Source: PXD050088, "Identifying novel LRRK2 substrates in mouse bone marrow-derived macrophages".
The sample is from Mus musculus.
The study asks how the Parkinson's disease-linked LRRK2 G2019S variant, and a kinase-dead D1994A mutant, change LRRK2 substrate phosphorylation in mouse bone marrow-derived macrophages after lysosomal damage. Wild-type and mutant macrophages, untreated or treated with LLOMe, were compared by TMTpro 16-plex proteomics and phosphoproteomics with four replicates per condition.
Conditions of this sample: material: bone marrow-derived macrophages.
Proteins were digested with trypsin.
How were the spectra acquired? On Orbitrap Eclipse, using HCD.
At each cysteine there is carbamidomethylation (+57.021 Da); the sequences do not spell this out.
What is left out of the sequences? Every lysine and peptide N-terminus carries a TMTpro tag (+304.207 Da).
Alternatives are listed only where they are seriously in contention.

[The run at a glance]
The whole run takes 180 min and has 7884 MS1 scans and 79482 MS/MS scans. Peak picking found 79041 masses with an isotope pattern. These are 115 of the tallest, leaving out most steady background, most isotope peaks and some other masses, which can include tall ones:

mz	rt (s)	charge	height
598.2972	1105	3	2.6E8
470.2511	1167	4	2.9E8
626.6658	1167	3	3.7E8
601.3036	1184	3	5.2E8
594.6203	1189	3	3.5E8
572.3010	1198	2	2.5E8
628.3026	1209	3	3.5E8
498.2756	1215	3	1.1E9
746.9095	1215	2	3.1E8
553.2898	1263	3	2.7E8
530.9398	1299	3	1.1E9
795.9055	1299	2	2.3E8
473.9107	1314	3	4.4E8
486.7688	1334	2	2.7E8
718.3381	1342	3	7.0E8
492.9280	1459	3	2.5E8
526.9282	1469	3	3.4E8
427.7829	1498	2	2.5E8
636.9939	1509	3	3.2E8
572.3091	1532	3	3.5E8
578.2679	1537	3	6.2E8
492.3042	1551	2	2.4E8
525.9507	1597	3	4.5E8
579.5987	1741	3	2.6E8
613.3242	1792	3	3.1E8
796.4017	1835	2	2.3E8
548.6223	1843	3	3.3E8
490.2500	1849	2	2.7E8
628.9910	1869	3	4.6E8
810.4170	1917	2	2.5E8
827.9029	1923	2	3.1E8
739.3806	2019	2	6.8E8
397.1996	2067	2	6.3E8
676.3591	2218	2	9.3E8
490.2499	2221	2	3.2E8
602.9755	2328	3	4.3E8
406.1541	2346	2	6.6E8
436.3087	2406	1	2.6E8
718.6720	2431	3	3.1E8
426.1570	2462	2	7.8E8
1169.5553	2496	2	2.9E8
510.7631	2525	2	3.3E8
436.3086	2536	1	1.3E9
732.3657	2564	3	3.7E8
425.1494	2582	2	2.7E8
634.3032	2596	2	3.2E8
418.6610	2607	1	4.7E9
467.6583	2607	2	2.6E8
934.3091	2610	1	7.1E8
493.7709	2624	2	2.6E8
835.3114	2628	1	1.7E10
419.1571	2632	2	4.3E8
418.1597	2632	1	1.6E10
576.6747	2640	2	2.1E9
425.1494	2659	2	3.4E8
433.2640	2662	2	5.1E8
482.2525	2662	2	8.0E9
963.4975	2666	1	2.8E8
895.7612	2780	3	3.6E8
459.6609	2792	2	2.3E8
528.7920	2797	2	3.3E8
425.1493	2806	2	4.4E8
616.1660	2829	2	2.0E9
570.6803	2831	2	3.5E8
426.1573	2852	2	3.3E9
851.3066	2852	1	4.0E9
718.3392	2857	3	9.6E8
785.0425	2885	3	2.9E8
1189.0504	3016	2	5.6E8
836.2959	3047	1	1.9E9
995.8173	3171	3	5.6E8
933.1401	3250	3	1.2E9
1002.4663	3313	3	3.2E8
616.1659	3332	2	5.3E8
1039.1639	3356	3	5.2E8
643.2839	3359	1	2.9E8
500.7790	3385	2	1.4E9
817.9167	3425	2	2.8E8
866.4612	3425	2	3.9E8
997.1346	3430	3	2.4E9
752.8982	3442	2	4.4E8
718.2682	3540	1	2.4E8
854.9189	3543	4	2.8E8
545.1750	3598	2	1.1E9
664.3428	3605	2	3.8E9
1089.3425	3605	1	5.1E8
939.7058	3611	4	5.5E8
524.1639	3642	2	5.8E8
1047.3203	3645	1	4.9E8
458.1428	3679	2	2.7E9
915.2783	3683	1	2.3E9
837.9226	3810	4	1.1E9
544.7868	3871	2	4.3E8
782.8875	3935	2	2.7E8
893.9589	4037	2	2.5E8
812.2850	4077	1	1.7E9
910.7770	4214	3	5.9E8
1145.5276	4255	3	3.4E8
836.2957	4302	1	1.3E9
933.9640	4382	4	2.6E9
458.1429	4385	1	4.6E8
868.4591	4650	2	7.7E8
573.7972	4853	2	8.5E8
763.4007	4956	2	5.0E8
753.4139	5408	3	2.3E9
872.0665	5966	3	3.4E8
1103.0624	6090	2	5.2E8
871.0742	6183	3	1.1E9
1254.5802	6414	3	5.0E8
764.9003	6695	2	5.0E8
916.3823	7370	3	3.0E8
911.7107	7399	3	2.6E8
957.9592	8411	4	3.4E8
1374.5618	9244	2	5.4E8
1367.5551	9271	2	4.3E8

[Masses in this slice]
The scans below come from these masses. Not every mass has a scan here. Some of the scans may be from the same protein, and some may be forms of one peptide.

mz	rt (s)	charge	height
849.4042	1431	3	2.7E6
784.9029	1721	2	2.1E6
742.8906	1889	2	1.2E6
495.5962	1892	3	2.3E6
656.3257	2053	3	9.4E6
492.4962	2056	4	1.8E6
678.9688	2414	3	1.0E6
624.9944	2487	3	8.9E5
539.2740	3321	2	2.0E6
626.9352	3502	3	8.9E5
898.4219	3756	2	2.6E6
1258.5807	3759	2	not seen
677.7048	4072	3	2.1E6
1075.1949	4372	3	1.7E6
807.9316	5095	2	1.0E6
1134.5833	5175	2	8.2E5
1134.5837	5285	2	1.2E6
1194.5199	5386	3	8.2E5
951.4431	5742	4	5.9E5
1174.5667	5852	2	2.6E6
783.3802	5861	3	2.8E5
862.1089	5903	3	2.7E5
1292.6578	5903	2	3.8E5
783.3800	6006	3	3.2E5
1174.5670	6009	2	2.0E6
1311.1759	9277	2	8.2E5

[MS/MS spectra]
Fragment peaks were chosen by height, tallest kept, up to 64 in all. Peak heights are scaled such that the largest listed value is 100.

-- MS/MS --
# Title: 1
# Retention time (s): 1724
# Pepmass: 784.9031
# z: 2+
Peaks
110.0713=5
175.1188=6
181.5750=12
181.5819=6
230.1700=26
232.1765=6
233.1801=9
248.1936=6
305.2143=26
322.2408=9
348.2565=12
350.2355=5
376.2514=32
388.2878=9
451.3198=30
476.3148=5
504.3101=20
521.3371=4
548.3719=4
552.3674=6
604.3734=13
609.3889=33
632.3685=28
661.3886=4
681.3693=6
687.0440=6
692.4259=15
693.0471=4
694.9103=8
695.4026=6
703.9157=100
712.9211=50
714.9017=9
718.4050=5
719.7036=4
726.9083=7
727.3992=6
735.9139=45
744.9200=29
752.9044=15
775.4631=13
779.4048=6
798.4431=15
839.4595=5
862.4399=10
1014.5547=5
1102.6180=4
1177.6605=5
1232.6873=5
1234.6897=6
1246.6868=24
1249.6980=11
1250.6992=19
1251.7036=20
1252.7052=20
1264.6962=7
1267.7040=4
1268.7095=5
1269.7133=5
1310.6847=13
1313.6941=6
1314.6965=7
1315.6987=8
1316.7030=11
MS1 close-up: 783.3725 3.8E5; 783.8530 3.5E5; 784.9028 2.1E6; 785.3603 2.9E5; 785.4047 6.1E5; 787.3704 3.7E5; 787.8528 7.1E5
Assignments: 451.32 is y1+ +K | 552.37 is y2+ +T | 609.39 is y3+ +G | 376.25 is b1+ +A | 504.31 is b2+ +Q | 632.37 is b3+ +Q | 779.40 is b4+ +M[Oxidation] | 692.43 is y4-H3PO4+ | 839.46 is y5-H3PO4+ | 862.44 is b5-H3PO4+ | 348.26 is a1+ | 476.31 is a2+ | 604.37 is a3+ | 735.91 is prec-H3PO4++ | 752.90 is prec-CH4SO++ | 305.21 is intact tag
Suggested sequence: AQQM[Oxidation]T[Phospho]GTK
Assignment confidence: high
From: Disintegrin and metalloproteinase domain-containing protein 15 (Adam15, O88839)

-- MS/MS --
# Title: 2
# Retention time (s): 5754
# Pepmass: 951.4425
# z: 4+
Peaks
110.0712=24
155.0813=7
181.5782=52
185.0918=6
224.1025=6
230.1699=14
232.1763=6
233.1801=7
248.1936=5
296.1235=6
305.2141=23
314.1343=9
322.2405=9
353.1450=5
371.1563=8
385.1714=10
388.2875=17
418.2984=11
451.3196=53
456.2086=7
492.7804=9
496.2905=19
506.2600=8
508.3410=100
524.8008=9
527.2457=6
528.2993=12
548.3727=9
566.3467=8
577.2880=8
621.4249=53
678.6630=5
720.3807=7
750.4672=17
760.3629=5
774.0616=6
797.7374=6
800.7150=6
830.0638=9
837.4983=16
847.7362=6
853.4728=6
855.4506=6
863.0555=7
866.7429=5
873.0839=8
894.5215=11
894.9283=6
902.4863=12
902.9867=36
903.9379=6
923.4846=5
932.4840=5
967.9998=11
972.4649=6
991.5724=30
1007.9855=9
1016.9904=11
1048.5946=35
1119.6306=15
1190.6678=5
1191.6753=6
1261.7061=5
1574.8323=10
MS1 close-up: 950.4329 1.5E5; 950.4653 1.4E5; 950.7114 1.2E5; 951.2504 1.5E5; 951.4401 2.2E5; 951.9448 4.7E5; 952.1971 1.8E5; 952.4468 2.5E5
Assignments: 451.32 is y1+ +K | 508.34 is y2+ +G | 621.42 is y3+ +L | 750.47 is y4+ +E | 837.50 is y5+ +S | 894.52 is y6+ +G | 991.57 is y7+ +P | 496.29 is y7++ | 1048.59 is y8+ +G | 524.80 is y8++ | 1119.63 is y9+ +A | 1190.67 is y10+ +A | 1261.71 is y11+ +A | 1574.83 is y14+ +PSE | 418.30 is b1+ +L | 1016.99 is y18-H2O++ | 577.29 is b8-H3PO4++ | 155.08 is int(GP) | 185.09 is int(PS) | 296.12 is int(PSE-H2O) | 314.13 is int(PSE) | 371.16 is int(PGSE) | 385.17 is int(APSE) | 456.21 is int(PSEAA) | 527.25 is int(PSEAAA) | 110.07 is imm. H | 305.21 is intact tag | 1191.68 is y10+ isotope
Suggested sequence: LGS[Phospho]RSQS[Phospho]ASSIDVS[Phospho]THAPSEAAAGPGSELGK
Assignment confidence: very low
Alternative assignments: LGSRS[Phospho]QS[Phospho]ASSIDVS[Phospho]THAPSEAAAGPGSELGK, very low; LGS[Phospho]RS[Phospho]QSASSIDVS[Phospho]THAPSEAAAGPGSELGK, very low; LGS[Phospho]RSQS[Phospho]ASS[Phospho]IDVSTHAPSEAAAGPGSELGK, very low
From: Phosphatidylinositide phosphatase SAC2 (Inpp5f, Q8CDA1), if the peptide is right

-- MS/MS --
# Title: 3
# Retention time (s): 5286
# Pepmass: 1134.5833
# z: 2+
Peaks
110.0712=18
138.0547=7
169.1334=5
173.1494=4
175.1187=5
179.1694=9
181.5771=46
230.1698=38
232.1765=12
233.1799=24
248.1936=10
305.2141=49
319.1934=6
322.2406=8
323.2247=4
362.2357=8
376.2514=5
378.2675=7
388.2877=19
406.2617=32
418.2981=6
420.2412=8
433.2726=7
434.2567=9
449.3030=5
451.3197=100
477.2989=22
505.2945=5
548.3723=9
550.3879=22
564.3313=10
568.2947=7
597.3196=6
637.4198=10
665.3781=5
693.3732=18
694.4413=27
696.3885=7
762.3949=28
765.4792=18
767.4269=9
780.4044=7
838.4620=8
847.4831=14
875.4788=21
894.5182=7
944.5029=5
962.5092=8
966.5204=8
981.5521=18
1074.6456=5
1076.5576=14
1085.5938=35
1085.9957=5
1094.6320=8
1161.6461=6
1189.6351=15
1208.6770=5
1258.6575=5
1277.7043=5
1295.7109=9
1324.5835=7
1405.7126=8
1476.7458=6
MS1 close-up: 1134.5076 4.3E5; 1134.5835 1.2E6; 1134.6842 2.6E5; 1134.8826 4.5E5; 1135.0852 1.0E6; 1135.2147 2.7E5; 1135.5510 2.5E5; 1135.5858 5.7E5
Assignments: 451.32 is y1+ +K | 550.39 is y2+ +V | 637.42 is y3+ +S | 694.44 is y4+ +G | 765.48 is y5+ +A | 894.52 is y6+ +E | 981.55 is y7+ +S | 1094.63 is y8+ +L | 1208.68 is y9+ +N | 406.26 is b1+ +T | 477.30 is b2+ +A | 564.33 is b3+ +S | 693.37 is b4+ +E | 780.40 is b5+ +S | 1277.70 is y10-H3PO4+ | 762.39 is b5-H2O+ | 875.48 is b6-H2O+ | 962.51 is b7-H3PO4+ | 1076.56 is b8-H3PO4+ | 1189.64 is b9-H3PO4+ | 1405.71 is b11-H3PO4+ | 1476.75 is b12-H3PO4+ | 378.27 is a1+ | 449.30 is a2+ | 665.38 is a4+ | 1085.59 is prec-H3PO4++ | 305.21 is intact tag
Suggested sequence: TASESIS[Phospho]NLSEAGSVK
Assignment confidence: medium
Alternative assignments: TASES[Phospho]ISNLSEAGSVK, very low
From: CAP-Gly domain-containing linker protein 1 (Clip1, Q922J3)

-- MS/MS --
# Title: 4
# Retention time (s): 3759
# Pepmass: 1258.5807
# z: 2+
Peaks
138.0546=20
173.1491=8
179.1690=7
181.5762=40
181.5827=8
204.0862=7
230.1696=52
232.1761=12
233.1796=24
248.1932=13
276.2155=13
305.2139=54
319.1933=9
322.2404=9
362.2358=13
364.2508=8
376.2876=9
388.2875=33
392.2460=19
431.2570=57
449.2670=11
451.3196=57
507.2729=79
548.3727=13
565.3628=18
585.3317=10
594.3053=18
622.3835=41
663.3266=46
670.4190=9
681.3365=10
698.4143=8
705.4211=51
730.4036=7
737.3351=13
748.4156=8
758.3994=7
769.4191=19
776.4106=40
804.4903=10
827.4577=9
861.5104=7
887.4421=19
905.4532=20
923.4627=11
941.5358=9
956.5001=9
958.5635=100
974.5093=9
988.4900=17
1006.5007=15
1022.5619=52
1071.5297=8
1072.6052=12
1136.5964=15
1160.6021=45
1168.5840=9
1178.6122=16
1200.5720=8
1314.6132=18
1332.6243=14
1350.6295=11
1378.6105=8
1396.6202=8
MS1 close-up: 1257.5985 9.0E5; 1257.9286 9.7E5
Assignments: 451.32 is y1+ +K | 565.36 is y2+ +N | 622.38 is y3+ +G | 769.42 is y4+ +M[Oxidation] | 1022.56 is y7+ +PGV | 1136.60 is y8+ +N | 392.25 is b1+ +S | 507.27 is b2+ +D | 594.31 is b3+ +S | 681.34 is b4+ +S | 923.46 is b6+ +LE | 705.42 is y4-CH4SO+ | 804.49 is y5-CH4SO+ | 861.51 is y6-CH4SO+ | 958.56 is y7-CH4SO+ | 1072.61 is y8-CH4SO+ | 663.33 is b4-H2O+ | 776.41 is b5-H2O+ | 905.45 is b6-H2O+ | 1006.50 is b7-H3PO4+ | 1396.62 is b10-H3PO4+ | 364.25 is a1+ | 305.21 is intact tag
Suggested sequence: SDSSLET[Phospho]M[Oxidation]ENPGVM[Oxidation]GNK
Assignment confidence: fairly high
Alternative assignments: SDSS[Phospho]LETM[Oxidation]ENPGVM[Oxidation]GNK, very low
From: Phosphatidylinositide phosphatase SAC2 (Inpp5f, Q8CDA1)

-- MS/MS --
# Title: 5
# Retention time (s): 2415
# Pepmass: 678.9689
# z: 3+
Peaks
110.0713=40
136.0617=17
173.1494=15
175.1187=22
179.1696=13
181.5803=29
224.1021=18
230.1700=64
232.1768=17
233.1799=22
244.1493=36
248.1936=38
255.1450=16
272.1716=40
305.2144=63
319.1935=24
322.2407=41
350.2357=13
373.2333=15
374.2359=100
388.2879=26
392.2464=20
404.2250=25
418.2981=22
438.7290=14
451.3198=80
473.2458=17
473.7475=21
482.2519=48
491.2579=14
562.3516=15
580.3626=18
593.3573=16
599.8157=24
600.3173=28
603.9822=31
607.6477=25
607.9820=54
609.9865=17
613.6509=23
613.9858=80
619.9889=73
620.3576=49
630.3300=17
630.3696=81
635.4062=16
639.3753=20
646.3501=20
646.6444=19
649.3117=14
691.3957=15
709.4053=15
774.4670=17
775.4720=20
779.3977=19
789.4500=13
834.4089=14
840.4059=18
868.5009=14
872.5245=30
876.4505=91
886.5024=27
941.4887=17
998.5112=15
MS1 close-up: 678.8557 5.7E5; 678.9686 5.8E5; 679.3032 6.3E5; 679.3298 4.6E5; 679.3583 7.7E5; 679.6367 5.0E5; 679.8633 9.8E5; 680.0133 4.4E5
Assignments: 175.12 is y1+ +R | 272.17 is y2+ +P | 779.40 is y6+ | 876.45 is y7+ +P | 438.73 is y7++ | 255.15 is y2-NH3+ | 110.07 is imm. H | 305.21 is intact tag
Suggested sequence: RNY[Phospho]SSS[Phospho]PPCHLPR
Assignment confidence: low
Alternative assignments: RNYS[Phospho]SS[Phospho]PPCHLPR, very low; RNYS[Phospho]S[Phospho]SPPCHLPR, very low
From: Transcriptional repressor NF-X1 (Nfx1, B1AY10), if the peptide is right

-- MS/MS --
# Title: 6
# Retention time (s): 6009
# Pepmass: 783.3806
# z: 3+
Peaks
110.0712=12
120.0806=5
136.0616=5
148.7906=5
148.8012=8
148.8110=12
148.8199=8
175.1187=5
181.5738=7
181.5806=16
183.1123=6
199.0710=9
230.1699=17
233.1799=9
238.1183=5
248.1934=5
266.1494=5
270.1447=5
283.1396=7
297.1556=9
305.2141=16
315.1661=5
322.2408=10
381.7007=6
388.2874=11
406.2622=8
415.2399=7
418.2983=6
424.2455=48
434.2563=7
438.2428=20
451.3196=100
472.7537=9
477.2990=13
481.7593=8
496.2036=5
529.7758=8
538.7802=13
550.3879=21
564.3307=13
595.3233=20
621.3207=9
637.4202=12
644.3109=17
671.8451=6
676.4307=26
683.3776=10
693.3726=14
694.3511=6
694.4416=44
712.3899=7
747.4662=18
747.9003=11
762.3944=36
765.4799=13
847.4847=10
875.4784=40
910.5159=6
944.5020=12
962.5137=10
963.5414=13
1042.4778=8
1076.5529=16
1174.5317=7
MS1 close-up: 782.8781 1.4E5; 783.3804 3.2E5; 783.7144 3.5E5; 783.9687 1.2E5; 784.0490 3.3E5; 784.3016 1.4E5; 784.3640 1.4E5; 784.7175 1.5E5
Assignments: 451.32 is y1+ +K | 550.39 is y2+ +V | 637.42 is y3+ +S | 694.44 is y4+ +G | 765.48 is y5+ +A | 406.26 is b1+ +T | 477.30 is b2+ +A | 564.33 is b3+ +S | 693.37 is b4+ +E | 1174.53 is b8+ | 676.43 is y4-H2O+ | 747.47 is y5-H2O+ | 963.54 is y7-H3PO4+ | 762.39 is b5-H3PO4+ | 875.48 is b6-H3PO4+ | 962.51 is b7-H3PO4+ | 1042.48 is b7-H2O+ | 1076.55 is b8-H3PO4+ | 297.16 is int(ISN-H2O) | 315.17 is int(ISN) | 305.21 is intact tag
Suggested sequence: TASES[Phospho]ISNLS[Phospho]EAGSVK
Assignment confidence: high
From: CAP-Gly domain-containing linker protein 1 (Clip1, Q922J3)

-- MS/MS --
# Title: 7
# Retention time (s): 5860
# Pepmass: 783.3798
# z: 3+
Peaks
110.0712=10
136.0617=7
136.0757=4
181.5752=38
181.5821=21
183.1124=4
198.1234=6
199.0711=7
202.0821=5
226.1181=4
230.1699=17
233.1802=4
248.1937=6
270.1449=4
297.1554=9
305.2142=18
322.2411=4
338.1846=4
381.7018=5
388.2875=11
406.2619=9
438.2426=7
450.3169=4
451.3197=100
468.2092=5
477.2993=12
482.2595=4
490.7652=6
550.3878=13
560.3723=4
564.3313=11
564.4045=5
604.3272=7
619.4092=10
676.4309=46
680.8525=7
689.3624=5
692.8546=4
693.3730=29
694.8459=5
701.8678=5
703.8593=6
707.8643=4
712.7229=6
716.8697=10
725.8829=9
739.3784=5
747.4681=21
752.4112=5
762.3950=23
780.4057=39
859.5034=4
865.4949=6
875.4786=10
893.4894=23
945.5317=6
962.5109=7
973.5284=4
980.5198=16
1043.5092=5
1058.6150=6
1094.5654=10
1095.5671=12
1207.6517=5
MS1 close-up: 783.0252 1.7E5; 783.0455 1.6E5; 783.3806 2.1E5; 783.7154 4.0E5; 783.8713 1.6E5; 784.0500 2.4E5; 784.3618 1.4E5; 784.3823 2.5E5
Same precursor as scan 6, but 2 min earlier. A modification may sit on another residue here, which would move the fragments between the two sites. The peaks in common include scan 6's b1+, b2+, b3+, b4+, y1+ and y2+.
Assignments: 451.32 is y1+ +K | 550.39 is y2+ +V | 406.26 is b1+ +T | 477.30 is b2+ +A | 564.33 is b3+ +S | 693.37 is b4+ +E | 780.41 is b5+ +S | 893.49 is b6+ +I | 980.52 is b7+ +S | 1094.57 is b8+ +N | 1207.65 is b9+ +L | 619.41 is y3-H3PO4+ | 676.43 is y4-H3PO4+ | 747.47 is y5-H3PO4+ | 1043.51 is y7-H3PO4+ | 762.40 is b5-H2O+ | 875.48 is b6-H2O+ | 962.51 is b7-H2O+ | 752.41 is a5+ | 865.49 is a6+ | 202.08 is int(SN) | 305.21 is intact tag | 1095.57 is b8+ isotope
Suggested sequence: TASESISNLS[Phospho]EAGS[Phospho]VK
Assignment confidence: high
From: CAP-Gly domain-containing linker protein 1 (Clip1, Q922J3)

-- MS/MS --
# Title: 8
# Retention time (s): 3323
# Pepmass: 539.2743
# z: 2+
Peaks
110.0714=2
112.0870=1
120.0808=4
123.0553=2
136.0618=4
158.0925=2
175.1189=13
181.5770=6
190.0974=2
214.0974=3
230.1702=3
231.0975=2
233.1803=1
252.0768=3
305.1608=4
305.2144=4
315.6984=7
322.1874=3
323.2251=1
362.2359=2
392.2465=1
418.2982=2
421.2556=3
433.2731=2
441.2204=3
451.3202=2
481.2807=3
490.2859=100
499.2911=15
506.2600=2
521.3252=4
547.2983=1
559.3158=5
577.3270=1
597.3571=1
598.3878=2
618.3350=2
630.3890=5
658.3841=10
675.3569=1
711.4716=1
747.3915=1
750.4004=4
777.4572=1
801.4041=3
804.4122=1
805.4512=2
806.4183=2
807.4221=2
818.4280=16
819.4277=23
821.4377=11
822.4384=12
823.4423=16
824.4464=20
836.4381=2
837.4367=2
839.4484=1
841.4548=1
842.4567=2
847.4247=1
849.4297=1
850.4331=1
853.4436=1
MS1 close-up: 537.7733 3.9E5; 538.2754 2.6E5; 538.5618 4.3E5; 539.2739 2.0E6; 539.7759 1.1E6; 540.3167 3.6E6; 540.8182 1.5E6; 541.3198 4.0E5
Assignments: 175.12 is y1+ +R | 322.19 is y2+ +F | 421.26 is y3+ +V | 362.24 is b1+ +G | 433.27 is b2+ +A | 158.09 is y1-NH3+ | 305.16 is y2-NH3+ | 547.30 is y5-H3PO4+ | 618.34 is y6-H3PO4+ | 559.32 is b4-H3PO4+ | 658.38 is b5-H3PO4+ | 805.45 is b6-H3PO4+ | 112.09 is imm. R-NH3 | 120.08 is imm. F | 305.21 is intact tag
Suggested sequence: GAGS[Phospho]VFR
Assignment confidence: high
From: Large ribosomal subunit protein uL2 (Rpl8, P62918)

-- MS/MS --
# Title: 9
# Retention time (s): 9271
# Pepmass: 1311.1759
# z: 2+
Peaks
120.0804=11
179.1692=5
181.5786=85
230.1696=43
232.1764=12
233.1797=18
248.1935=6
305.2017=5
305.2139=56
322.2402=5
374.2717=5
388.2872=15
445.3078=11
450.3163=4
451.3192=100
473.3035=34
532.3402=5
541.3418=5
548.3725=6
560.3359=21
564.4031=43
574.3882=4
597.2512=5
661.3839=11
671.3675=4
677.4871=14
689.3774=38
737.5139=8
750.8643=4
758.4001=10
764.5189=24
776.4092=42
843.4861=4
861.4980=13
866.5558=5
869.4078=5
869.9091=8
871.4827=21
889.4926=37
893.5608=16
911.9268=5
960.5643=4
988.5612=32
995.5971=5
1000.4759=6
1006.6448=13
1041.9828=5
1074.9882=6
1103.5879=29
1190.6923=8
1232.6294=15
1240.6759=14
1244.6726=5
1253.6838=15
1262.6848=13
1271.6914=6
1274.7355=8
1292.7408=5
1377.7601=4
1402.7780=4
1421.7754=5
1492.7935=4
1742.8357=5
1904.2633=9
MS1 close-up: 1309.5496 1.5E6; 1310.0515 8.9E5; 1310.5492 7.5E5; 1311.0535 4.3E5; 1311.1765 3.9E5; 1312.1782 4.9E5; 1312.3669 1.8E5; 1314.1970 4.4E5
Assignments: 451.32 is y1+ +K | 564.40 is y2+ +L | 677.49 is y3+ +L | 764.52 is y4+ +S | 893.56 is y5+ +E | 1006.64 is y6+ +I | 473.30 is b2+ +PA | 560.34 is b3+ +S | 689.38 is b4+ +E | 776.41 is b5+ +S | 889.49 is b6+ +L | 988.56 is b7+ +V | 1103.59 is b8+ +D | 1232.63 is b9+ +E | 1190.69 is y8-H3PO4+ | 671.37 is b4-H2O+ | 758.40 is b5-H2O+ | 871.48 is b6-H2O+ | 374.27 is a1+ | 445.31 is a2+ | 532.34 is a3+ | 661.38 is a4+ | 861.50 is a6+ | 960.56 is a7+ | 305.21 is intact tag
Suggested sequence: PASESLVDETS[Phospho]DIESLLK
Assignment confidence: fairly high
Alternative assignments: PASESLVDET[Phospho]SDIESLLK, very low
From: MKIAA0187 protein (Bms1, Q6ZQH0)

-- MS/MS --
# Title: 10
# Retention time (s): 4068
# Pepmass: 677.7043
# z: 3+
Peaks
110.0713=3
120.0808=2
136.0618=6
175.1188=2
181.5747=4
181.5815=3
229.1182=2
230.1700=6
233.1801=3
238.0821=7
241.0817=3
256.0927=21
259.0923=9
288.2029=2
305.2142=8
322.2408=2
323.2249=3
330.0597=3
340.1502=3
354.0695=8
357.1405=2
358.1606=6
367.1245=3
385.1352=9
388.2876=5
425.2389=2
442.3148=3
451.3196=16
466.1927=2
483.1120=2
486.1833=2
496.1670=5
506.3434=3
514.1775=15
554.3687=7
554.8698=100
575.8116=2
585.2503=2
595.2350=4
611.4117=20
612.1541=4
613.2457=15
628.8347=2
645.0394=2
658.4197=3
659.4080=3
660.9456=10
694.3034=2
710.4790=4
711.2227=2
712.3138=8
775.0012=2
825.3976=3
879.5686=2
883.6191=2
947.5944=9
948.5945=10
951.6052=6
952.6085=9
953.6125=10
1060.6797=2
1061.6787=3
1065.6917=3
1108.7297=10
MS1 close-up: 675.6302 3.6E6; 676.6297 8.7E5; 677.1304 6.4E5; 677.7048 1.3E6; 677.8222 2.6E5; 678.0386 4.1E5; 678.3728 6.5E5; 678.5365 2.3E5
Assignments: nothing assigned
Suggested sequence: unassigned

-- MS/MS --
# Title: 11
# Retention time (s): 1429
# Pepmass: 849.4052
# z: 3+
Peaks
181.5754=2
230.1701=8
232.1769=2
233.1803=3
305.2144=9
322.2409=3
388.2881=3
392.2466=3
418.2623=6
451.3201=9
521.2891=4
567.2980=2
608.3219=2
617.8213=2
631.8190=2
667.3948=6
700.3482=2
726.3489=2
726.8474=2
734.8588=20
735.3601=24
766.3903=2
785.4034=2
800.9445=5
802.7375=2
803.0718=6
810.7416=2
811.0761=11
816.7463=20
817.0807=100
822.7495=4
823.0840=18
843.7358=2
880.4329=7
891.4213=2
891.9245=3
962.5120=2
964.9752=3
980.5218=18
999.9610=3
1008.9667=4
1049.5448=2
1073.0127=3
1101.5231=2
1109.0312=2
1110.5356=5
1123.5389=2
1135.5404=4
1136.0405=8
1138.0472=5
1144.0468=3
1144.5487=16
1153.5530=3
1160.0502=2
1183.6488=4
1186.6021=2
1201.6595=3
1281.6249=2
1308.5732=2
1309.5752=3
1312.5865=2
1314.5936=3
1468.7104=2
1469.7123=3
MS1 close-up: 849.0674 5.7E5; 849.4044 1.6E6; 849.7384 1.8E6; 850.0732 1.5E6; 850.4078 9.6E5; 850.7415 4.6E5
Assignments: 451.32 is y1+ +K | 667.39 is y3+ +SE | 980.52 is y6+ +PSE | 392.25 is b1+ +S | 521.29 is b2+ +E | 608.32 is b3+ +S | 766.39 is b5+ +GT | 880.43 is b6+ +N | 567.30 is b8++ +PR | 631.82 is b9++ +E | 700.35 is b10++ +H | 962.51 is y6-H2O+ | 1049.54 is y7-H3PO4+ | 1186.60 is y8-H3PO4+ | 1468.71 is b11-H3PO4+ | 734.86 is b11-H3PO4++ | 891.42 is b14-H3PO4++ | 816.75 is prec-H3PO4+++ | 843.74 is prec-NH3+++ | 305.21 is intact tag | 735.36 is b11-H3PO4++ isotope | 891.92 is b14-H3PO4++ isotope | 1469.71 is b11-H3PO4+ isotope
Suggested sequence: SESGTNPREHS[Phospho]PSESEK
Assignment confidence: high
From: Transcriptional repressor NF-X1 (Nfx1, B1AY10)

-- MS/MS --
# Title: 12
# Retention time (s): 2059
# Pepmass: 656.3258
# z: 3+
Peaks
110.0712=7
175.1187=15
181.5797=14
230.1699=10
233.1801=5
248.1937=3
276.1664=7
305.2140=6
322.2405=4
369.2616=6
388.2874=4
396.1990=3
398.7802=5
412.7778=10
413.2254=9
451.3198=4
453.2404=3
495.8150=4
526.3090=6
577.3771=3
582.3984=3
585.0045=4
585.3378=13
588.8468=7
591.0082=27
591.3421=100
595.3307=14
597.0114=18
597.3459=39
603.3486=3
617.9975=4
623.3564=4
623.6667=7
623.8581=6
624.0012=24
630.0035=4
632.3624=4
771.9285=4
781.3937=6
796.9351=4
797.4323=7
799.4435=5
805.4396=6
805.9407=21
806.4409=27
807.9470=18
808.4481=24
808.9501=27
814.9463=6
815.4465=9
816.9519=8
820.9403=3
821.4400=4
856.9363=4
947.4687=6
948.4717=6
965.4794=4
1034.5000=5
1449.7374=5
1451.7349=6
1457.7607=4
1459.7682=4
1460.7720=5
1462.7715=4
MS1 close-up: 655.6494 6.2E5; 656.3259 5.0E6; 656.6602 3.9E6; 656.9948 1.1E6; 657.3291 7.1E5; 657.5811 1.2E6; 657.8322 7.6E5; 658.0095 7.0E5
Assignments: 175.12 is y1+ +R | 276.17 is y2+ +T | 413.23 is y3+ +H | 526.31 is y4+ +I | 369.26 is b1++ +K | 396.20 is y3-NH3+ | 595.33 is y5-H3PO4+ | 781.39 is y7-H3PO4+ | 965.48 is y9-H3PO4+ | 495.82 is b4-H3PO4++ | 588.85 is b6-H3PO4++ | 623.67 is prec-H3PO4+++ | 110.07 is imm. H | 305.21 is intact tag
Suggested sequence: KS[Phospho]PSADS[Phospho]IHTR
Assignment confidence: medium
Alternative assignments: KSPS[Phospho]ADS[Phospho]IHTR, very low
From: Phosphatidylinositide phosphatase SAC2 (Inpp5f, Q8CDA1)

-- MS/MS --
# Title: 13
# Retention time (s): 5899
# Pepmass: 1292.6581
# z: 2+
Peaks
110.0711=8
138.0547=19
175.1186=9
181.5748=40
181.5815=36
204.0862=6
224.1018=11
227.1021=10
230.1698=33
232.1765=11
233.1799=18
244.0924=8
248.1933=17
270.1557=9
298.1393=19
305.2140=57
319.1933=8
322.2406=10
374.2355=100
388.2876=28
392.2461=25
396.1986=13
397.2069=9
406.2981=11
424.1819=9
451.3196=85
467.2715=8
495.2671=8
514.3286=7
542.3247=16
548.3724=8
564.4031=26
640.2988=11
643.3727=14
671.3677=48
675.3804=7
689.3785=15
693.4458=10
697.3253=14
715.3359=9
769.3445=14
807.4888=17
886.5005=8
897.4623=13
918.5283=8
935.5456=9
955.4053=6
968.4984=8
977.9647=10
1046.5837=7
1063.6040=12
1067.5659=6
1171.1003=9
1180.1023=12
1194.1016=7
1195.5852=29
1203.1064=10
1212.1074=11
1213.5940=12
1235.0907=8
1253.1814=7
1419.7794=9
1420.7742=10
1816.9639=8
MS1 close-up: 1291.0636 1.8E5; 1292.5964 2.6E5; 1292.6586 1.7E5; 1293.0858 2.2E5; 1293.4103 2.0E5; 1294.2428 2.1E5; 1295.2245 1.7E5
Assignments: 451.32 is y1+ +K | 564.40 is y2+ +L | 693.45 is y3+ +E | 807.49 is y4+ +N | 935.55 is y5+ +Q | 1063.60 is y6+ +Q | 1419.78 is y9+ +NEI | 640.30 is b3+ +S[Phospho]PA | 769.34 is b4+ +E | 918.53 is y5-NH3+ | 1046.58 is y6-NH3+ | 542.32 is b3-H3PO4+ | 671.37 is b4-H3PO4+ | 897.46 is b6-H3PO4+ | 968.50 is b7-H3PO4+ | 1067.57 is b8-H3PO4+ | 298.14 is int(PAE) | 397.21 is int(PEAV) | 305.21 is intact tag | 1420.77 is y9+ isotope
Suggested sequence: S[Phospho]PAEPEAVNEIQQNELK
Assignment confidence: high
From: Phosphatidylinositide phosphatase SAC2 (Inpp5f, Q8CDA1)

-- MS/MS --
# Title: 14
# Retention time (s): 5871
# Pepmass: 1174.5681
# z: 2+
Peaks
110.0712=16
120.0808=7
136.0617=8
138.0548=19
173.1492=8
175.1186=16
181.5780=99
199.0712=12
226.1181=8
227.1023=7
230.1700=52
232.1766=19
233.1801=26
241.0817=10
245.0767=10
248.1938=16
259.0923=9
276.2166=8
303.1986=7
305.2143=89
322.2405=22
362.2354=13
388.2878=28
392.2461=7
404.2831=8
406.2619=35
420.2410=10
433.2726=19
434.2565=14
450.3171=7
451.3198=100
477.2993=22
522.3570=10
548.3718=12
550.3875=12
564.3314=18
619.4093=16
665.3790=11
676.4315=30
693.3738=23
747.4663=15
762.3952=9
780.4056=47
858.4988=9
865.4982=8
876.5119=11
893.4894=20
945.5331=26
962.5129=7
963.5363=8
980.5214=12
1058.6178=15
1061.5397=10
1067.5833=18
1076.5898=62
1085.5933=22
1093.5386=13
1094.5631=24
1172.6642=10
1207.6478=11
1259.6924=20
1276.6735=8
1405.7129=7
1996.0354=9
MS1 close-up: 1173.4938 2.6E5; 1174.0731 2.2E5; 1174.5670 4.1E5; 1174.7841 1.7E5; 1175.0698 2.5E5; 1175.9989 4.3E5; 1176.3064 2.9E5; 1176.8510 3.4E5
Same neutral mass as scan 6, in a different charge state, but 2 min earlier. A modification may sit on another residue here, which would move the fragments between the two sites. Shared peaks include that scan's b1+, b2+, b3+, b4+, y1+ and y2+.
Assignments: 451.32 is y1+ +K | 550.39 is y2+ +V | 406.26 is b1+ +T | 477.30 is b2+ +A | 564.33 is b3+ +S | 693.37 is b4+ +E | 780.41 is b5+ +S | 893.49 is b6+ +I | 980.52 is b7+ +S | 1094.56 is b8+ +N | 1207.65 is b9+ +L | 619.41 is y3-H3PO4+ | 676.43 is y4-H3PO4+ | 747.47 is y5-H3PO4+ | 876.51 is y6-H3PO4+ | 762.40 is b5-H2O+ | 962.51 is b7-H2O+ | 1276.67 is b10-H3PO4+ | 1405.71 is b11-H3PO4+ | 665.38 is a4+ | 865.50 is a6+ | 305.21 is intact tag
Suggested sequence: TASESISNLS[Phospho]EAGS[Phospho]VK
Assignment confidence: high
From: CAP-Gly domain-containing linker protein 1 (Clip1, Q922J3)

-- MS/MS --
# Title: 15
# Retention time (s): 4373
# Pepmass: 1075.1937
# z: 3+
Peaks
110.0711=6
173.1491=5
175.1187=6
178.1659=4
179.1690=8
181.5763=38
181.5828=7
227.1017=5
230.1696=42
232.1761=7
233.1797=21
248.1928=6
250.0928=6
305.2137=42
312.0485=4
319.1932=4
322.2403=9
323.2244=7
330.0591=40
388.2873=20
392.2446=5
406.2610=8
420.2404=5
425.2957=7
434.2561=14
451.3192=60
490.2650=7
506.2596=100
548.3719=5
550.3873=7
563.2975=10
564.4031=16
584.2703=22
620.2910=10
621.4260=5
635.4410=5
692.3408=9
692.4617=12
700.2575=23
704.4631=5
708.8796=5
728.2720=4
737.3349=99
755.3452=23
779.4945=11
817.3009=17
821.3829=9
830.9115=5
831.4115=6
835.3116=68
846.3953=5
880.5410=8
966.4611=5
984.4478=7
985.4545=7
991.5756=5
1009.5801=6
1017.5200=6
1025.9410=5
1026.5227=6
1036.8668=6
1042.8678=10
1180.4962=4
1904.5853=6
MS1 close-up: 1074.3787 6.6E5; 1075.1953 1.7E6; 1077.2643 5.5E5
Assignments: 451.32 is y1+ +K | 564.40 is y2+ +L | 635.44 is y3+ +A | 692.46 is y4+ +G | 779.49 is y5+ +S | 880.54 is y6+ +T | 1009.58 is y7+ +E | 434.26 is b1+ +E | 563.30 is b2+ +E | 692.34 is b3+ +E | 821.38 is b4+ +E | 984.45 is b5+ +Y | 708.88 is b6++ +K | 830.91 is b8++ +ED | 991.58 is y7-H2O+ | 406.26 is a1+ | 305.21 is intact tag | 831.41 is b8++ isotope | 985.45 is b5+ isotope
Suggested sequence: EEEEYKEDNSS[Phospho]SVETSGALK
Assignment confidence: very low
Alternative assignments: EEEEYKEDNS[Phospho]SSVETSGALK, very low; EEEEYKEDNSSS[Phospho]VETSGALK, very low
From: MKIAA0187 protein (Bms1, Q6ZQH0)

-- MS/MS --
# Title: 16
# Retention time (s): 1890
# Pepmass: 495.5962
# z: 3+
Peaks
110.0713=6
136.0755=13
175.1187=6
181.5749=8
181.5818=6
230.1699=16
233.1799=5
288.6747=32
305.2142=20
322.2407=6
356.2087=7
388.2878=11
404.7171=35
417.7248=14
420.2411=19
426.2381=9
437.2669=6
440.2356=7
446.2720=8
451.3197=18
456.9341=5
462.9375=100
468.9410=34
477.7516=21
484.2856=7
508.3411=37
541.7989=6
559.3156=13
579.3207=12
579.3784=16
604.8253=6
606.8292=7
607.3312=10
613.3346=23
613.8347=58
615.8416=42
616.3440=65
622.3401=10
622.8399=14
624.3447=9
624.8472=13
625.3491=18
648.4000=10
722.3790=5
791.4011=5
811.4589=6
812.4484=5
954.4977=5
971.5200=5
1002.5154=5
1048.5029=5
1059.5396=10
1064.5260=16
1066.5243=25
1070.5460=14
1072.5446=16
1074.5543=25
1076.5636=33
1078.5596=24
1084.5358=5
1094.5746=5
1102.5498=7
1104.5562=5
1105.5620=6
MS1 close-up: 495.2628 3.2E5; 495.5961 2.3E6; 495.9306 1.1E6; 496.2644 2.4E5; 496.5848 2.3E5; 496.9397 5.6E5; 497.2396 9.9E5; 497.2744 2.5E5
Assignments: 451.32 is y1+ +K | 508.34 is y2+ +G | 579.38 is y3+ +A | 420.24 is b1+ +D | 288.67 is b2++ +R | 648.40 is y4-H3PO4+ | 811.46 is y5-H3PO4+ | 484.29 is y6-H3PO4++ | 559.32 is b2-NH3+ | 722.38 is b3-NH3+ | 404.72 is b4-H3PO4++ | 440.24 is b5-H3PO4++ | 462.94 is prec-H3PO4+++ | 136.08 is imm. Y | 305.21 is intact tag
Suggested sequence: DRYS[Phospho]AGK
Assignment confidence: high
From: Probable ATP-dependent RNA helicase DDX5 (Ddx5, Q61656)

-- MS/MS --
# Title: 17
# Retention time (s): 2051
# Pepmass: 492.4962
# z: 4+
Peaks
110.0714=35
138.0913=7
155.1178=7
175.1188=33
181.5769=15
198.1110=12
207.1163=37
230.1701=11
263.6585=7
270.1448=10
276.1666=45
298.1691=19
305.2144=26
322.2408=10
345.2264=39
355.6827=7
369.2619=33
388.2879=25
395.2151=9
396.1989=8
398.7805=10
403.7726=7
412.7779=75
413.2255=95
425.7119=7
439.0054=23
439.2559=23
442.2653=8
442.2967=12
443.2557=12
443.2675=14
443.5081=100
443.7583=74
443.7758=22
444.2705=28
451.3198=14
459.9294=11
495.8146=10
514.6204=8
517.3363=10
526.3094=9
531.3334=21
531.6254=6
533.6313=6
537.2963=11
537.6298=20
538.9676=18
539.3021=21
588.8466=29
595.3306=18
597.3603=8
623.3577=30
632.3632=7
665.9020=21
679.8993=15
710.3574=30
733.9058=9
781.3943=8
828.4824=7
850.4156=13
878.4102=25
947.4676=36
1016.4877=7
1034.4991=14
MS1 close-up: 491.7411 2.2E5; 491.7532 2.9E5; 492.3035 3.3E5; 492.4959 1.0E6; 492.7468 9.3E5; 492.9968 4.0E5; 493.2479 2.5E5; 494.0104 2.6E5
Assignments: 175.12 is y1+ +R | 276.17 is y2+ +T | 413.23 is y3+ +H | 207.12 is y3++ | 526.31 is y4+ +I | 263.66 is y4++ | 369.26 is b1++ +K | 412.78 is b2++ +S | 395.22 is y3-H2O+ | 396.20 is y3-NH3+ | 198.11 is y3-H2O++ | 595.33 is y5-H3PO4+ | 298.17 is y5-H3PO4++ | 710.36 is y6-H3PO4+ | 355.68 is y6-H3PO4++ | 781.39 is y7-H3PO4+ | 403.77 is b2-H2O++ | 495.81 is b4-H3PO4++ | 531.33 is b5-H3PO4++ | 588.85 is b6-H3PO4++ | 110.07 is imm. H | 305.21 is intact tag
Suggested sequence: KSPS[Phospho]ADS[Phospho]IHTR
Assignment confidence: medium
Alternative assignments: KS[Phospho]PSADS[Phospho]IHTR, very low
From: Phosphatidylinositide phosphatase SAC2 (Inpp5f, Q8CDA1)

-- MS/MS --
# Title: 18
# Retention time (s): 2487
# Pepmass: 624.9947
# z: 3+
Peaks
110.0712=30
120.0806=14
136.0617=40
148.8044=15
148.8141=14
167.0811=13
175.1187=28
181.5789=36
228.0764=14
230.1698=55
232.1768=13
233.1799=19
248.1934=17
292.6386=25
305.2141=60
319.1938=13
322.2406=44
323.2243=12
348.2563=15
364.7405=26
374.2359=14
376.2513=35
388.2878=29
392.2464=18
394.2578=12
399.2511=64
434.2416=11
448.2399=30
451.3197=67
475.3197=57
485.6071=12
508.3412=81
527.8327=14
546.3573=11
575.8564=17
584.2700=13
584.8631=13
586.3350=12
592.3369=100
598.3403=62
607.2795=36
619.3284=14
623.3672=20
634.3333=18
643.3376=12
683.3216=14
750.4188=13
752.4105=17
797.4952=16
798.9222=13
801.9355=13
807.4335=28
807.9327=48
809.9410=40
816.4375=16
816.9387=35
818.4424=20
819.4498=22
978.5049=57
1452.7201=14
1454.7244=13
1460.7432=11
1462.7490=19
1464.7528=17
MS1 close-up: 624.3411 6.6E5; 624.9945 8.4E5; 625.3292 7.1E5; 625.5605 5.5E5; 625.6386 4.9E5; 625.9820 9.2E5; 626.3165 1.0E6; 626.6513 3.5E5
Assignments: 451.32 is y1+ +K | 508.34 is y2+ +G | 623.37 is y3+ +D | 752.41 is y4+ +E | 978.50 is y6+ +PE | 376.25 is b1+ +A | 475.32 is b2+ +V | 364.74 is b4++ +PR | 448.24 is b5++ +S[Phospho] | 683.32 is b9++ | 797.50 is b5-H3PO4+ | 399.25 is b5-H3PO4++ | 634.33 is b9-H3PO4++ | 348.26 is a1+ | 592.34 is prec-H3PO4+++ | 305.21 is intact tag
Suggested sequence: AVPRS[Phospho]PEEDGK
Assignment confidence: high
From: Phosphatidylinositide phosphatase SAC2 (Inpp5f, Q8CDA1)

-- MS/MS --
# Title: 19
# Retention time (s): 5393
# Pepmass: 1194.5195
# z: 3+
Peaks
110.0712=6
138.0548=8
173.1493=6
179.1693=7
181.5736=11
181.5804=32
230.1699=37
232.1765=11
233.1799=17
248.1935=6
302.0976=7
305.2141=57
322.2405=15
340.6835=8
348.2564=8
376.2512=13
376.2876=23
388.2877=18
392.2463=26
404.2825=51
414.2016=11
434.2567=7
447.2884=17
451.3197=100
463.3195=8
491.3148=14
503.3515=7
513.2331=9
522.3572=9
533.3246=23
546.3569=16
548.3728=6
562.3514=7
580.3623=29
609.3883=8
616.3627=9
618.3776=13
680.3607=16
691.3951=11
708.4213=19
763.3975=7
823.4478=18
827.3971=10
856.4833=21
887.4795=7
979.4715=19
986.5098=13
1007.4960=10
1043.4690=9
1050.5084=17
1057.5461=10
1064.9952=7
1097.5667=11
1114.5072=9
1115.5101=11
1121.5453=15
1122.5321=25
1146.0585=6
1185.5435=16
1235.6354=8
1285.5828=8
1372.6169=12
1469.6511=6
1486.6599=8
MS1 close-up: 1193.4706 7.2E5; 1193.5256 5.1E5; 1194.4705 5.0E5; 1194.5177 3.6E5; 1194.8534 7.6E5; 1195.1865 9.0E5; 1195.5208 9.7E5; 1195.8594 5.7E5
Assignments: 451.32 is y1+ +K | 580.36 is y2+ +E | 708.42 is y3+ +Q | 823.45 is y4+ +D | 404.28 is b1+ +V | 533.32 is b2+ +E | 680.36 is b3+ +M[Oxidation] | 827.40 is b4+ +M[Oxidation] | 1043.47 is b6+ +SE | 1114.51 is b7+ +A | 1185.54 is b8+ +A | 562.35 is y2-H2O+ | 691.40 is y3-NH3+ | 1007.50 is y6-H3PO4+ | 1122.53 is y7-H3PO4+ | 1285.58 is y8-H3PO4+ | 1372.62 is y9-H3PO4+ | 1486.66 is y10-H3PO4+ | 616.36 is b3-CH4SO+ | 763.40 is b4-CH4SO+ | 979.47 is b6-CH4SO+ | 1050.51 is b7-CH4SO+ | 1121.55 is b8-CH4SO+ | 376.29 is a1+ | 302.10 is int(GED) | 305.21 is intact tag | 1115.51 is b7+ isotope
Suggested sequence: VEM[Oxidation]M[Oxidation]SEAALNGNGEDLNSYDS[Phospho]DDQEK
Assignment confidence: high
From: CAP-Gly domain-containing linker protein 1 (Clip1, Q922J3)

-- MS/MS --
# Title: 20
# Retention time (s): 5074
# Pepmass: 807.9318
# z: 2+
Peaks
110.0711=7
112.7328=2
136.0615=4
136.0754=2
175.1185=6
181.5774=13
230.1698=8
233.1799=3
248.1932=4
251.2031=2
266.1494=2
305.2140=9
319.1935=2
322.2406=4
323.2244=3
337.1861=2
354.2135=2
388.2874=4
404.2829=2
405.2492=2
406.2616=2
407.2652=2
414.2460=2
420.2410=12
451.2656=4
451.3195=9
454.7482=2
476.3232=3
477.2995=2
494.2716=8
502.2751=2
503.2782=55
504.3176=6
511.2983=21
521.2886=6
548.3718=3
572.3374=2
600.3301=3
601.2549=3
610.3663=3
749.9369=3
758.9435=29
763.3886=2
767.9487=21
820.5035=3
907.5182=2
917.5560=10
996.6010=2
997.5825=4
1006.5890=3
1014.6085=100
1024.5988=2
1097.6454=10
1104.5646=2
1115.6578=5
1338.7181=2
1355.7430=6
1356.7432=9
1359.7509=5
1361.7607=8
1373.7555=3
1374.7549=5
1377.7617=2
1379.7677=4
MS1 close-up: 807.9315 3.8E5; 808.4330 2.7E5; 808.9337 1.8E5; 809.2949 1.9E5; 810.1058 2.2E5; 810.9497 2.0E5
Assignments: 175.12 is y1+ +R | 414.25 is y4+ +PAA | 511.30 is y5+ +P | 610.37 is y6+ +V | 820.50 is y8+ +PL | 917.56 is y9+ +P | 1014.61 is y10+ +P | 420.24 is b1+ +D | 601.25 is b2+ +T[Phospho] | 1104.56 is b7+ | 494.27 is y5-NH3+ | 997.58 is y10-NH3+ | 1097.65 is y11-H3PO4+ | 503.28 is b2-H3PO4+ | 600.33 is b3-H3PO4+ | 907.52 is b6-H3PO4+ | 1006.59 is b7-H3PO4+ | 758.94 is prec-H3PO4++ | 266.15 is int(PPA) | 337.19 is int(PPAA) | 405.25 is int(PPPL) | 407.27 is int(PPLV) | 504.32 is int(PPPLV) | 305.21 is intact tag
Suggested sequence: DT[Phospho]PPPLVPPAAR
Assignment confidence: high
From: Methylosome protein WDR77 (Wdr77, Q99J09)

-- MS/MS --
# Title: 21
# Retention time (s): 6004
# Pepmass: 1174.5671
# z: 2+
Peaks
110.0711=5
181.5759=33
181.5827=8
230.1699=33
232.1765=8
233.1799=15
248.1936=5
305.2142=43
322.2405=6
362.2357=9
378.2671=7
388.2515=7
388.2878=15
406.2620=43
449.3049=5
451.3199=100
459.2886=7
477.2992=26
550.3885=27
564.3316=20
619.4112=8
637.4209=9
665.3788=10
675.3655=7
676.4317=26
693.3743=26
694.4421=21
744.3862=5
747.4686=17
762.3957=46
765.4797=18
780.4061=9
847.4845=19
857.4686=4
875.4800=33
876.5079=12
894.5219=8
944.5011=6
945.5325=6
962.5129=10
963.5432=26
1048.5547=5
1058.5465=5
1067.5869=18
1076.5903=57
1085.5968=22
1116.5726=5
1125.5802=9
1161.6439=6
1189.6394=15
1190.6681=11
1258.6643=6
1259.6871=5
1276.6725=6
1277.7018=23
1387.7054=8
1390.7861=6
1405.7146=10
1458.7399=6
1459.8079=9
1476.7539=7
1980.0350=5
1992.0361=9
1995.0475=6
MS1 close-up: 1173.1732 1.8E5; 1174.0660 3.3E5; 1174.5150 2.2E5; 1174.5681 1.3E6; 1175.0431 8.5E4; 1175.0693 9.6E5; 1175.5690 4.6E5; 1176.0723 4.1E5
The same neutral mass as scan 6, at another charge and at about the same time. Shared peaks include scan 6's b2+, b3+, b4+, y1+, y2+, y3+, y4+ and y5+.
Assignments: 451.32 is y1+ +K | 550.39 is y2+ +V | 637.42 is y3+ +S | 694.44 is y4+ +G | 765.48 is y5+ +A | 894.52 is y6+ +E | 406.26 is b1+ +T | 477.30 is b2+ +A | 564.33 is b3+ +S | 693.37 is b4+ +E | 619.41 is y3-H2O+ | 676.43 is y4-H2O+ | 747.47 is y5-H2O+ | 876.51 is y6-H2O+ | 963.54 is y7-H3PO4+ | 1190.67 is y9-H3PO4+ | 1277.70 is y10-H3PO4+ | 1390.79 is y11-H3PO4+ | 459.29 is b2-H2O+ | 675.37 is b4-H2O+ | 762.40 is b5-H3PO4+ | 875.48 is b6-H3PO4+ | 962.51 is b7-H3PO4+ | 1189.64 is b9-H3PO4+ | 378.27 is a1+ | 449.30 is a2+ | 665.38 is a4+ | 1125.58 is prec-H3PO4++ | 305.21 is intact tag
Suggested sequence: TASES[Phospho]ISNLS[Phospho]EAGSVK
Assignment confidence: medium
Alternative assignments: TASES[Phospho]ISNLSEAGS[Phospho]VK, very low
From: CAP-Gly domain-containing linker protein 1 (Clip1, Q922J3)

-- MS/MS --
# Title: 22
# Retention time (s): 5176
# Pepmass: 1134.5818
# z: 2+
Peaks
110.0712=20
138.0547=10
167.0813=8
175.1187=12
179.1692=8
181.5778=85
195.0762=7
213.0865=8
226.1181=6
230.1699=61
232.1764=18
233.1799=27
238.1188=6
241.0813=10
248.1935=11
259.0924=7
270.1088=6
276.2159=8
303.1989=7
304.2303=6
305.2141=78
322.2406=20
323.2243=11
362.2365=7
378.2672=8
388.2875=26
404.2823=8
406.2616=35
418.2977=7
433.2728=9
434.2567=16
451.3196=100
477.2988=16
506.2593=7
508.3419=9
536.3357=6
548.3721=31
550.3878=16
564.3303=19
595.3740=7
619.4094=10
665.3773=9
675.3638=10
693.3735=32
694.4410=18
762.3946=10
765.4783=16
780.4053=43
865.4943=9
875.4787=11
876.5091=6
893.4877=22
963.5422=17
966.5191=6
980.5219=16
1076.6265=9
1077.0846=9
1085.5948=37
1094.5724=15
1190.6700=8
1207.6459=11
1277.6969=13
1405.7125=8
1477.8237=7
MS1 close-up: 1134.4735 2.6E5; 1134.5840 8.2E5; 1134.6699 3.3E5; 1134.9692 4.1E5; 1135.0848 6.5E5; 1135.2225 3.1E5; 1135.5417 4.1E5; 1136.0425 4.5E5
Against scan 7, the neutral mass is about 79.97 Da lighter. The peaks in common include scan 7's b4+, b5+, b6+, b7+, b8+, b9+, y1+ and y2+.
Assignments: 451.32 is y1+ +K | 550.39 is y2+ +V | 694.44 is y4+ +GS | 765.48 is y5+ +A | 406.26 is b1+ +T | 477.30 is b2+ +A | 564.33 is b3+ +S | 693.37 is b4+ +E | 780.41 is b5+ +S | 893.49 is b6+ +I | 980.52 is b7+ +S | 1094.57 is b8+ +N | 1207.65 is b9+ +L | 619.41 is y3-H2O+ | 876.51 is y6-H2O+ | 963.54 is y7-H3PO4+ | 1076.63 is y8-H3PO4+ | 1190.67 is y9-H3PO4+ | 1277.70 is y10-H3PO4+ | 1477.82 is y12-H3PO4+ | 675.36 is b4-H2O+ | 762.39 is b5-H2O+ | 875.48 is b6-H2O+ | 1405.71 is b11-H3PO4+ | 378.27 is a1+ | 536.34 is a3+ | 665.38 is a4+ | 865.49 is a6+ | 1085.59 is prec-H3PO4++ | 305.21 is intact tag
Suggested sequence: TASESISNLS[Phospho]EAGSVK
Assignment confidence: high
From: CAP-Gly domain-containing linker protein 1 (Clip1, Q922J3)

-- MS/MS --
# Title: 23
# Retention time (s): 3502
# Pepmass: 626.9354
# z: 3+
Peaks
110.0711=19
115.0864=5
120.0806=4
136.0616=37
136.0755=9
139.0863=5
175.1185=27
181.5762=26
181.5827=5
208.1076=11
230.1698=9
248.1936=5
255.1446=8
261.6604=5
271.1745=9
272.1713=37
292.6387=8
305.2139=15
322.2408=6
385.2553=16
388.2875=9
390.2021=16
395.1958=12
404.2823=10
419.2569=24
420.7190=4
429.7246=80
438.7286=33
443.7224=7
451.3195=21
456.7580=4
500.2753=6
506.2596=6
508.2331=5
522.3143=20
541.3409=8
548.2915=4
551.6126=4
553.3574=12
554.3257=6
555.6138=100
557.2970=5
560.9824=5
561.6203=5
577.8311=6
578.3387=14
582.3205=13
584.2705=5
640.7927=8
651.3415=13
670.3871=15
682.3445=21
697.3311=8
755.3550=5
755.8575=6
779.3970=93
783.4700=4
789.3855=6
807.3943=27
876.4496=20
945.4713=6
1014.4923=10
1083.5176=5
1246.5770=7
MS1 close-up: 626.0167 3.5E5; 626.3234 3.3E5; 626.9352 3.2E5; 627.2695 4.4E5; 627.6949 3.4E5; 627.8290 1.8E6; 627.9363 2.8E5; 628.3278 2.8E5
Assignments: 175.12 is y1+ +R | 272.17 is y2+ +P | 385.26 is y3+ +L | 522.31 is y4+ +H | 261.66 is y4++ | 682.34 is y5+ +C | 779.40 is y6+ +P | 390.20 is y6++ | 876.45 is y7+ +P | 438.73 is y7++ | 419.26 is b1+ +N | 582.32 is b2+ +Y | 255.14 is y2-NH3+ | 945.47 is y8-H3PO4+ | 651.34 is b3-H3PO4+ | 554.33 is a2+ | 508.23 is int(PCHL) | 110.07 is imm. H | 136.08 is imm. Y | 305.21 is intact tag
Suggested sequence: NYS[Phospho]SS[Phospho]PPCHLPR
Assignment confidence: low
Alternative assignments: NYSS[Phospho]S[Phospho]PPCHLPR, very low
From: Transcriptional repressor NF-X1 (Nfx1, B1AY10)

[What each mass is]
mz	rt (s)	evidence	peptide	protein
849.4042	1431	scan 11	SESGTNPREHS[Phospho]PSESEK	Nfx1
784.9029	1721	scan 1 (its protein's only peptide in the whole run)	AQQM[Oxidation]T[Phospho]GTK	Adam15 (rests on one peptide)
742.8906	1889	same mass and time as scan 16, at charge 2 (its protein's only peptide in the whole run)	DRYS[Phospho]AGK	Ddx5 (rests on one peptide)
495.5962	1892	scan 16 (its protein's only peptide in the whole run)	DRYS[Phospho]AGK	Ddx5 (rests on one peptide)
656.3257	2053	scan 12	KS[Phospho]PSADS[Phospho]IHTR (site uncertain)	Inpp5f
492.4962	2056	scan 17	KSPS[Phospho]ADS[Phospho]IHTR (site uncertain)	Inpp5f
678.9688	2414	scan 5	RNY[Phospho]SSS[Phospho]PPCHLPR (only a guess)	Nfx1, if the peptide is right
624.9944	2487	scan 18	AVPRS[Phospho]PEEDGK	Inpp5f
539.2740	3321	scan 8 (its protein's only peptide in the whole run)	GAGS[Phospho]VFR	Rpl8 (rests on one peptide)
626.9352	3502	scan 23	NYS[Phospho]SS[Phospho]PPCHLPR (site uncertain)	Nfx1
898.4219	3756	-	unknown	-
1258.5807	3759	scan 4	SDSSLET[Phospho]M[Oxidation]ENPGVM[Oxidation]GNK (site uncertain)	Inpp5f
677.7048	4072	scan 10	unknown	-
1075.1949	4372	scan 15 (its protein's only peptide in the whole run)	EEEEYKEDNSS[Phospho]SVETSGALK (site uncertain)	Bms1 (rests on one peptide)
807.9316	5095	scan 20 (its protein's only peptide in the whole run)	DT[Phospho]PPPLVPPAAR	Wdr77 (rests on one peptide)
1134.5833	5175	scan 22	TASESISNLS[Phospho]EAGSVK	Clip1
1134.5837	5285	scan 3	TASESIS[Phospho]NLSEAGSVK (site uncertain)	Clip1
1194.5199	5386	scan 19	VEM[Oxidation]M[Oxidation]SEAALNGNGEDLNSYDS[Phospho]DDQEK	Clip1
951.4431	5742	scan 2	LGS[Phospho]RSQS[Phospho]ASSIDVS[Phospho]THAPSEAAAGPGSELGK (only a guess)	Inpp5f, if the peptide is right
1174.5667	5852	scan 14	TASESISNLS[Phospho]EAGS[Phospho]VK	Clip1
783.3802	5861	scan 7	TASESISNLS[Phospho]EAGS[Phospho]VK	Clip1
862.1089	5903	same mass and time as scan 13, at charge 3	S[Phospho]PAEPEAVNEIQQNELK	Inpp5f
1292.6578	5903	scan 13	S[Phospho]PAEPEAVNEIQQNELK	Inpp5f
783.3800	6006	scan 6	TASES[Phospho]ISNLS[Phospho]EAGSVK	Clip1
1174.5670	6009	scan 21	TASES[Phospho]ISNLS[Phospho]EAGSVK (site uncertain)	Clip1
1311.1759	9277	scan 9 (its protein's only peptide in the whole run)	PASESLVDETS[Phospho]DIESLLK (site uncertain)	Bms1 (rests on one peptide)

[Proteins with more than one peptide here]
- Scans 3, 6, 7, 14, 19, 21 and 22: 2 peptides of CAP-Gly domain-containing linker protein 1 (Clip1, Q922J3). These scans cover residues 190-205 and 1297-1322 of its 1391 residues.
- Scans 4, 12, 13, 17 and 18: 4 peptides of Phosphatidylinositide phosphatase SAC2 (Inpp5f, Q8CDA1). These scans cover residues 710-720, 827-843, 940-950 and 1103-1119 of its 1132 residues. Scan 2 may belong here too.
- Scans 9 and 15: 2 peptides of MKIAA0187 protein (Bms1, Q6ZQH0). These scans cover residues 635-672 of its 1287 residues.
- Scans 11 and 23: 2 peptides of Transcriptional repressor NF-X1 (Nfx1, B1AY10). These scans cover residues 47-58 and 137-153 of its 1114 residues. Scan 5 may belong here too.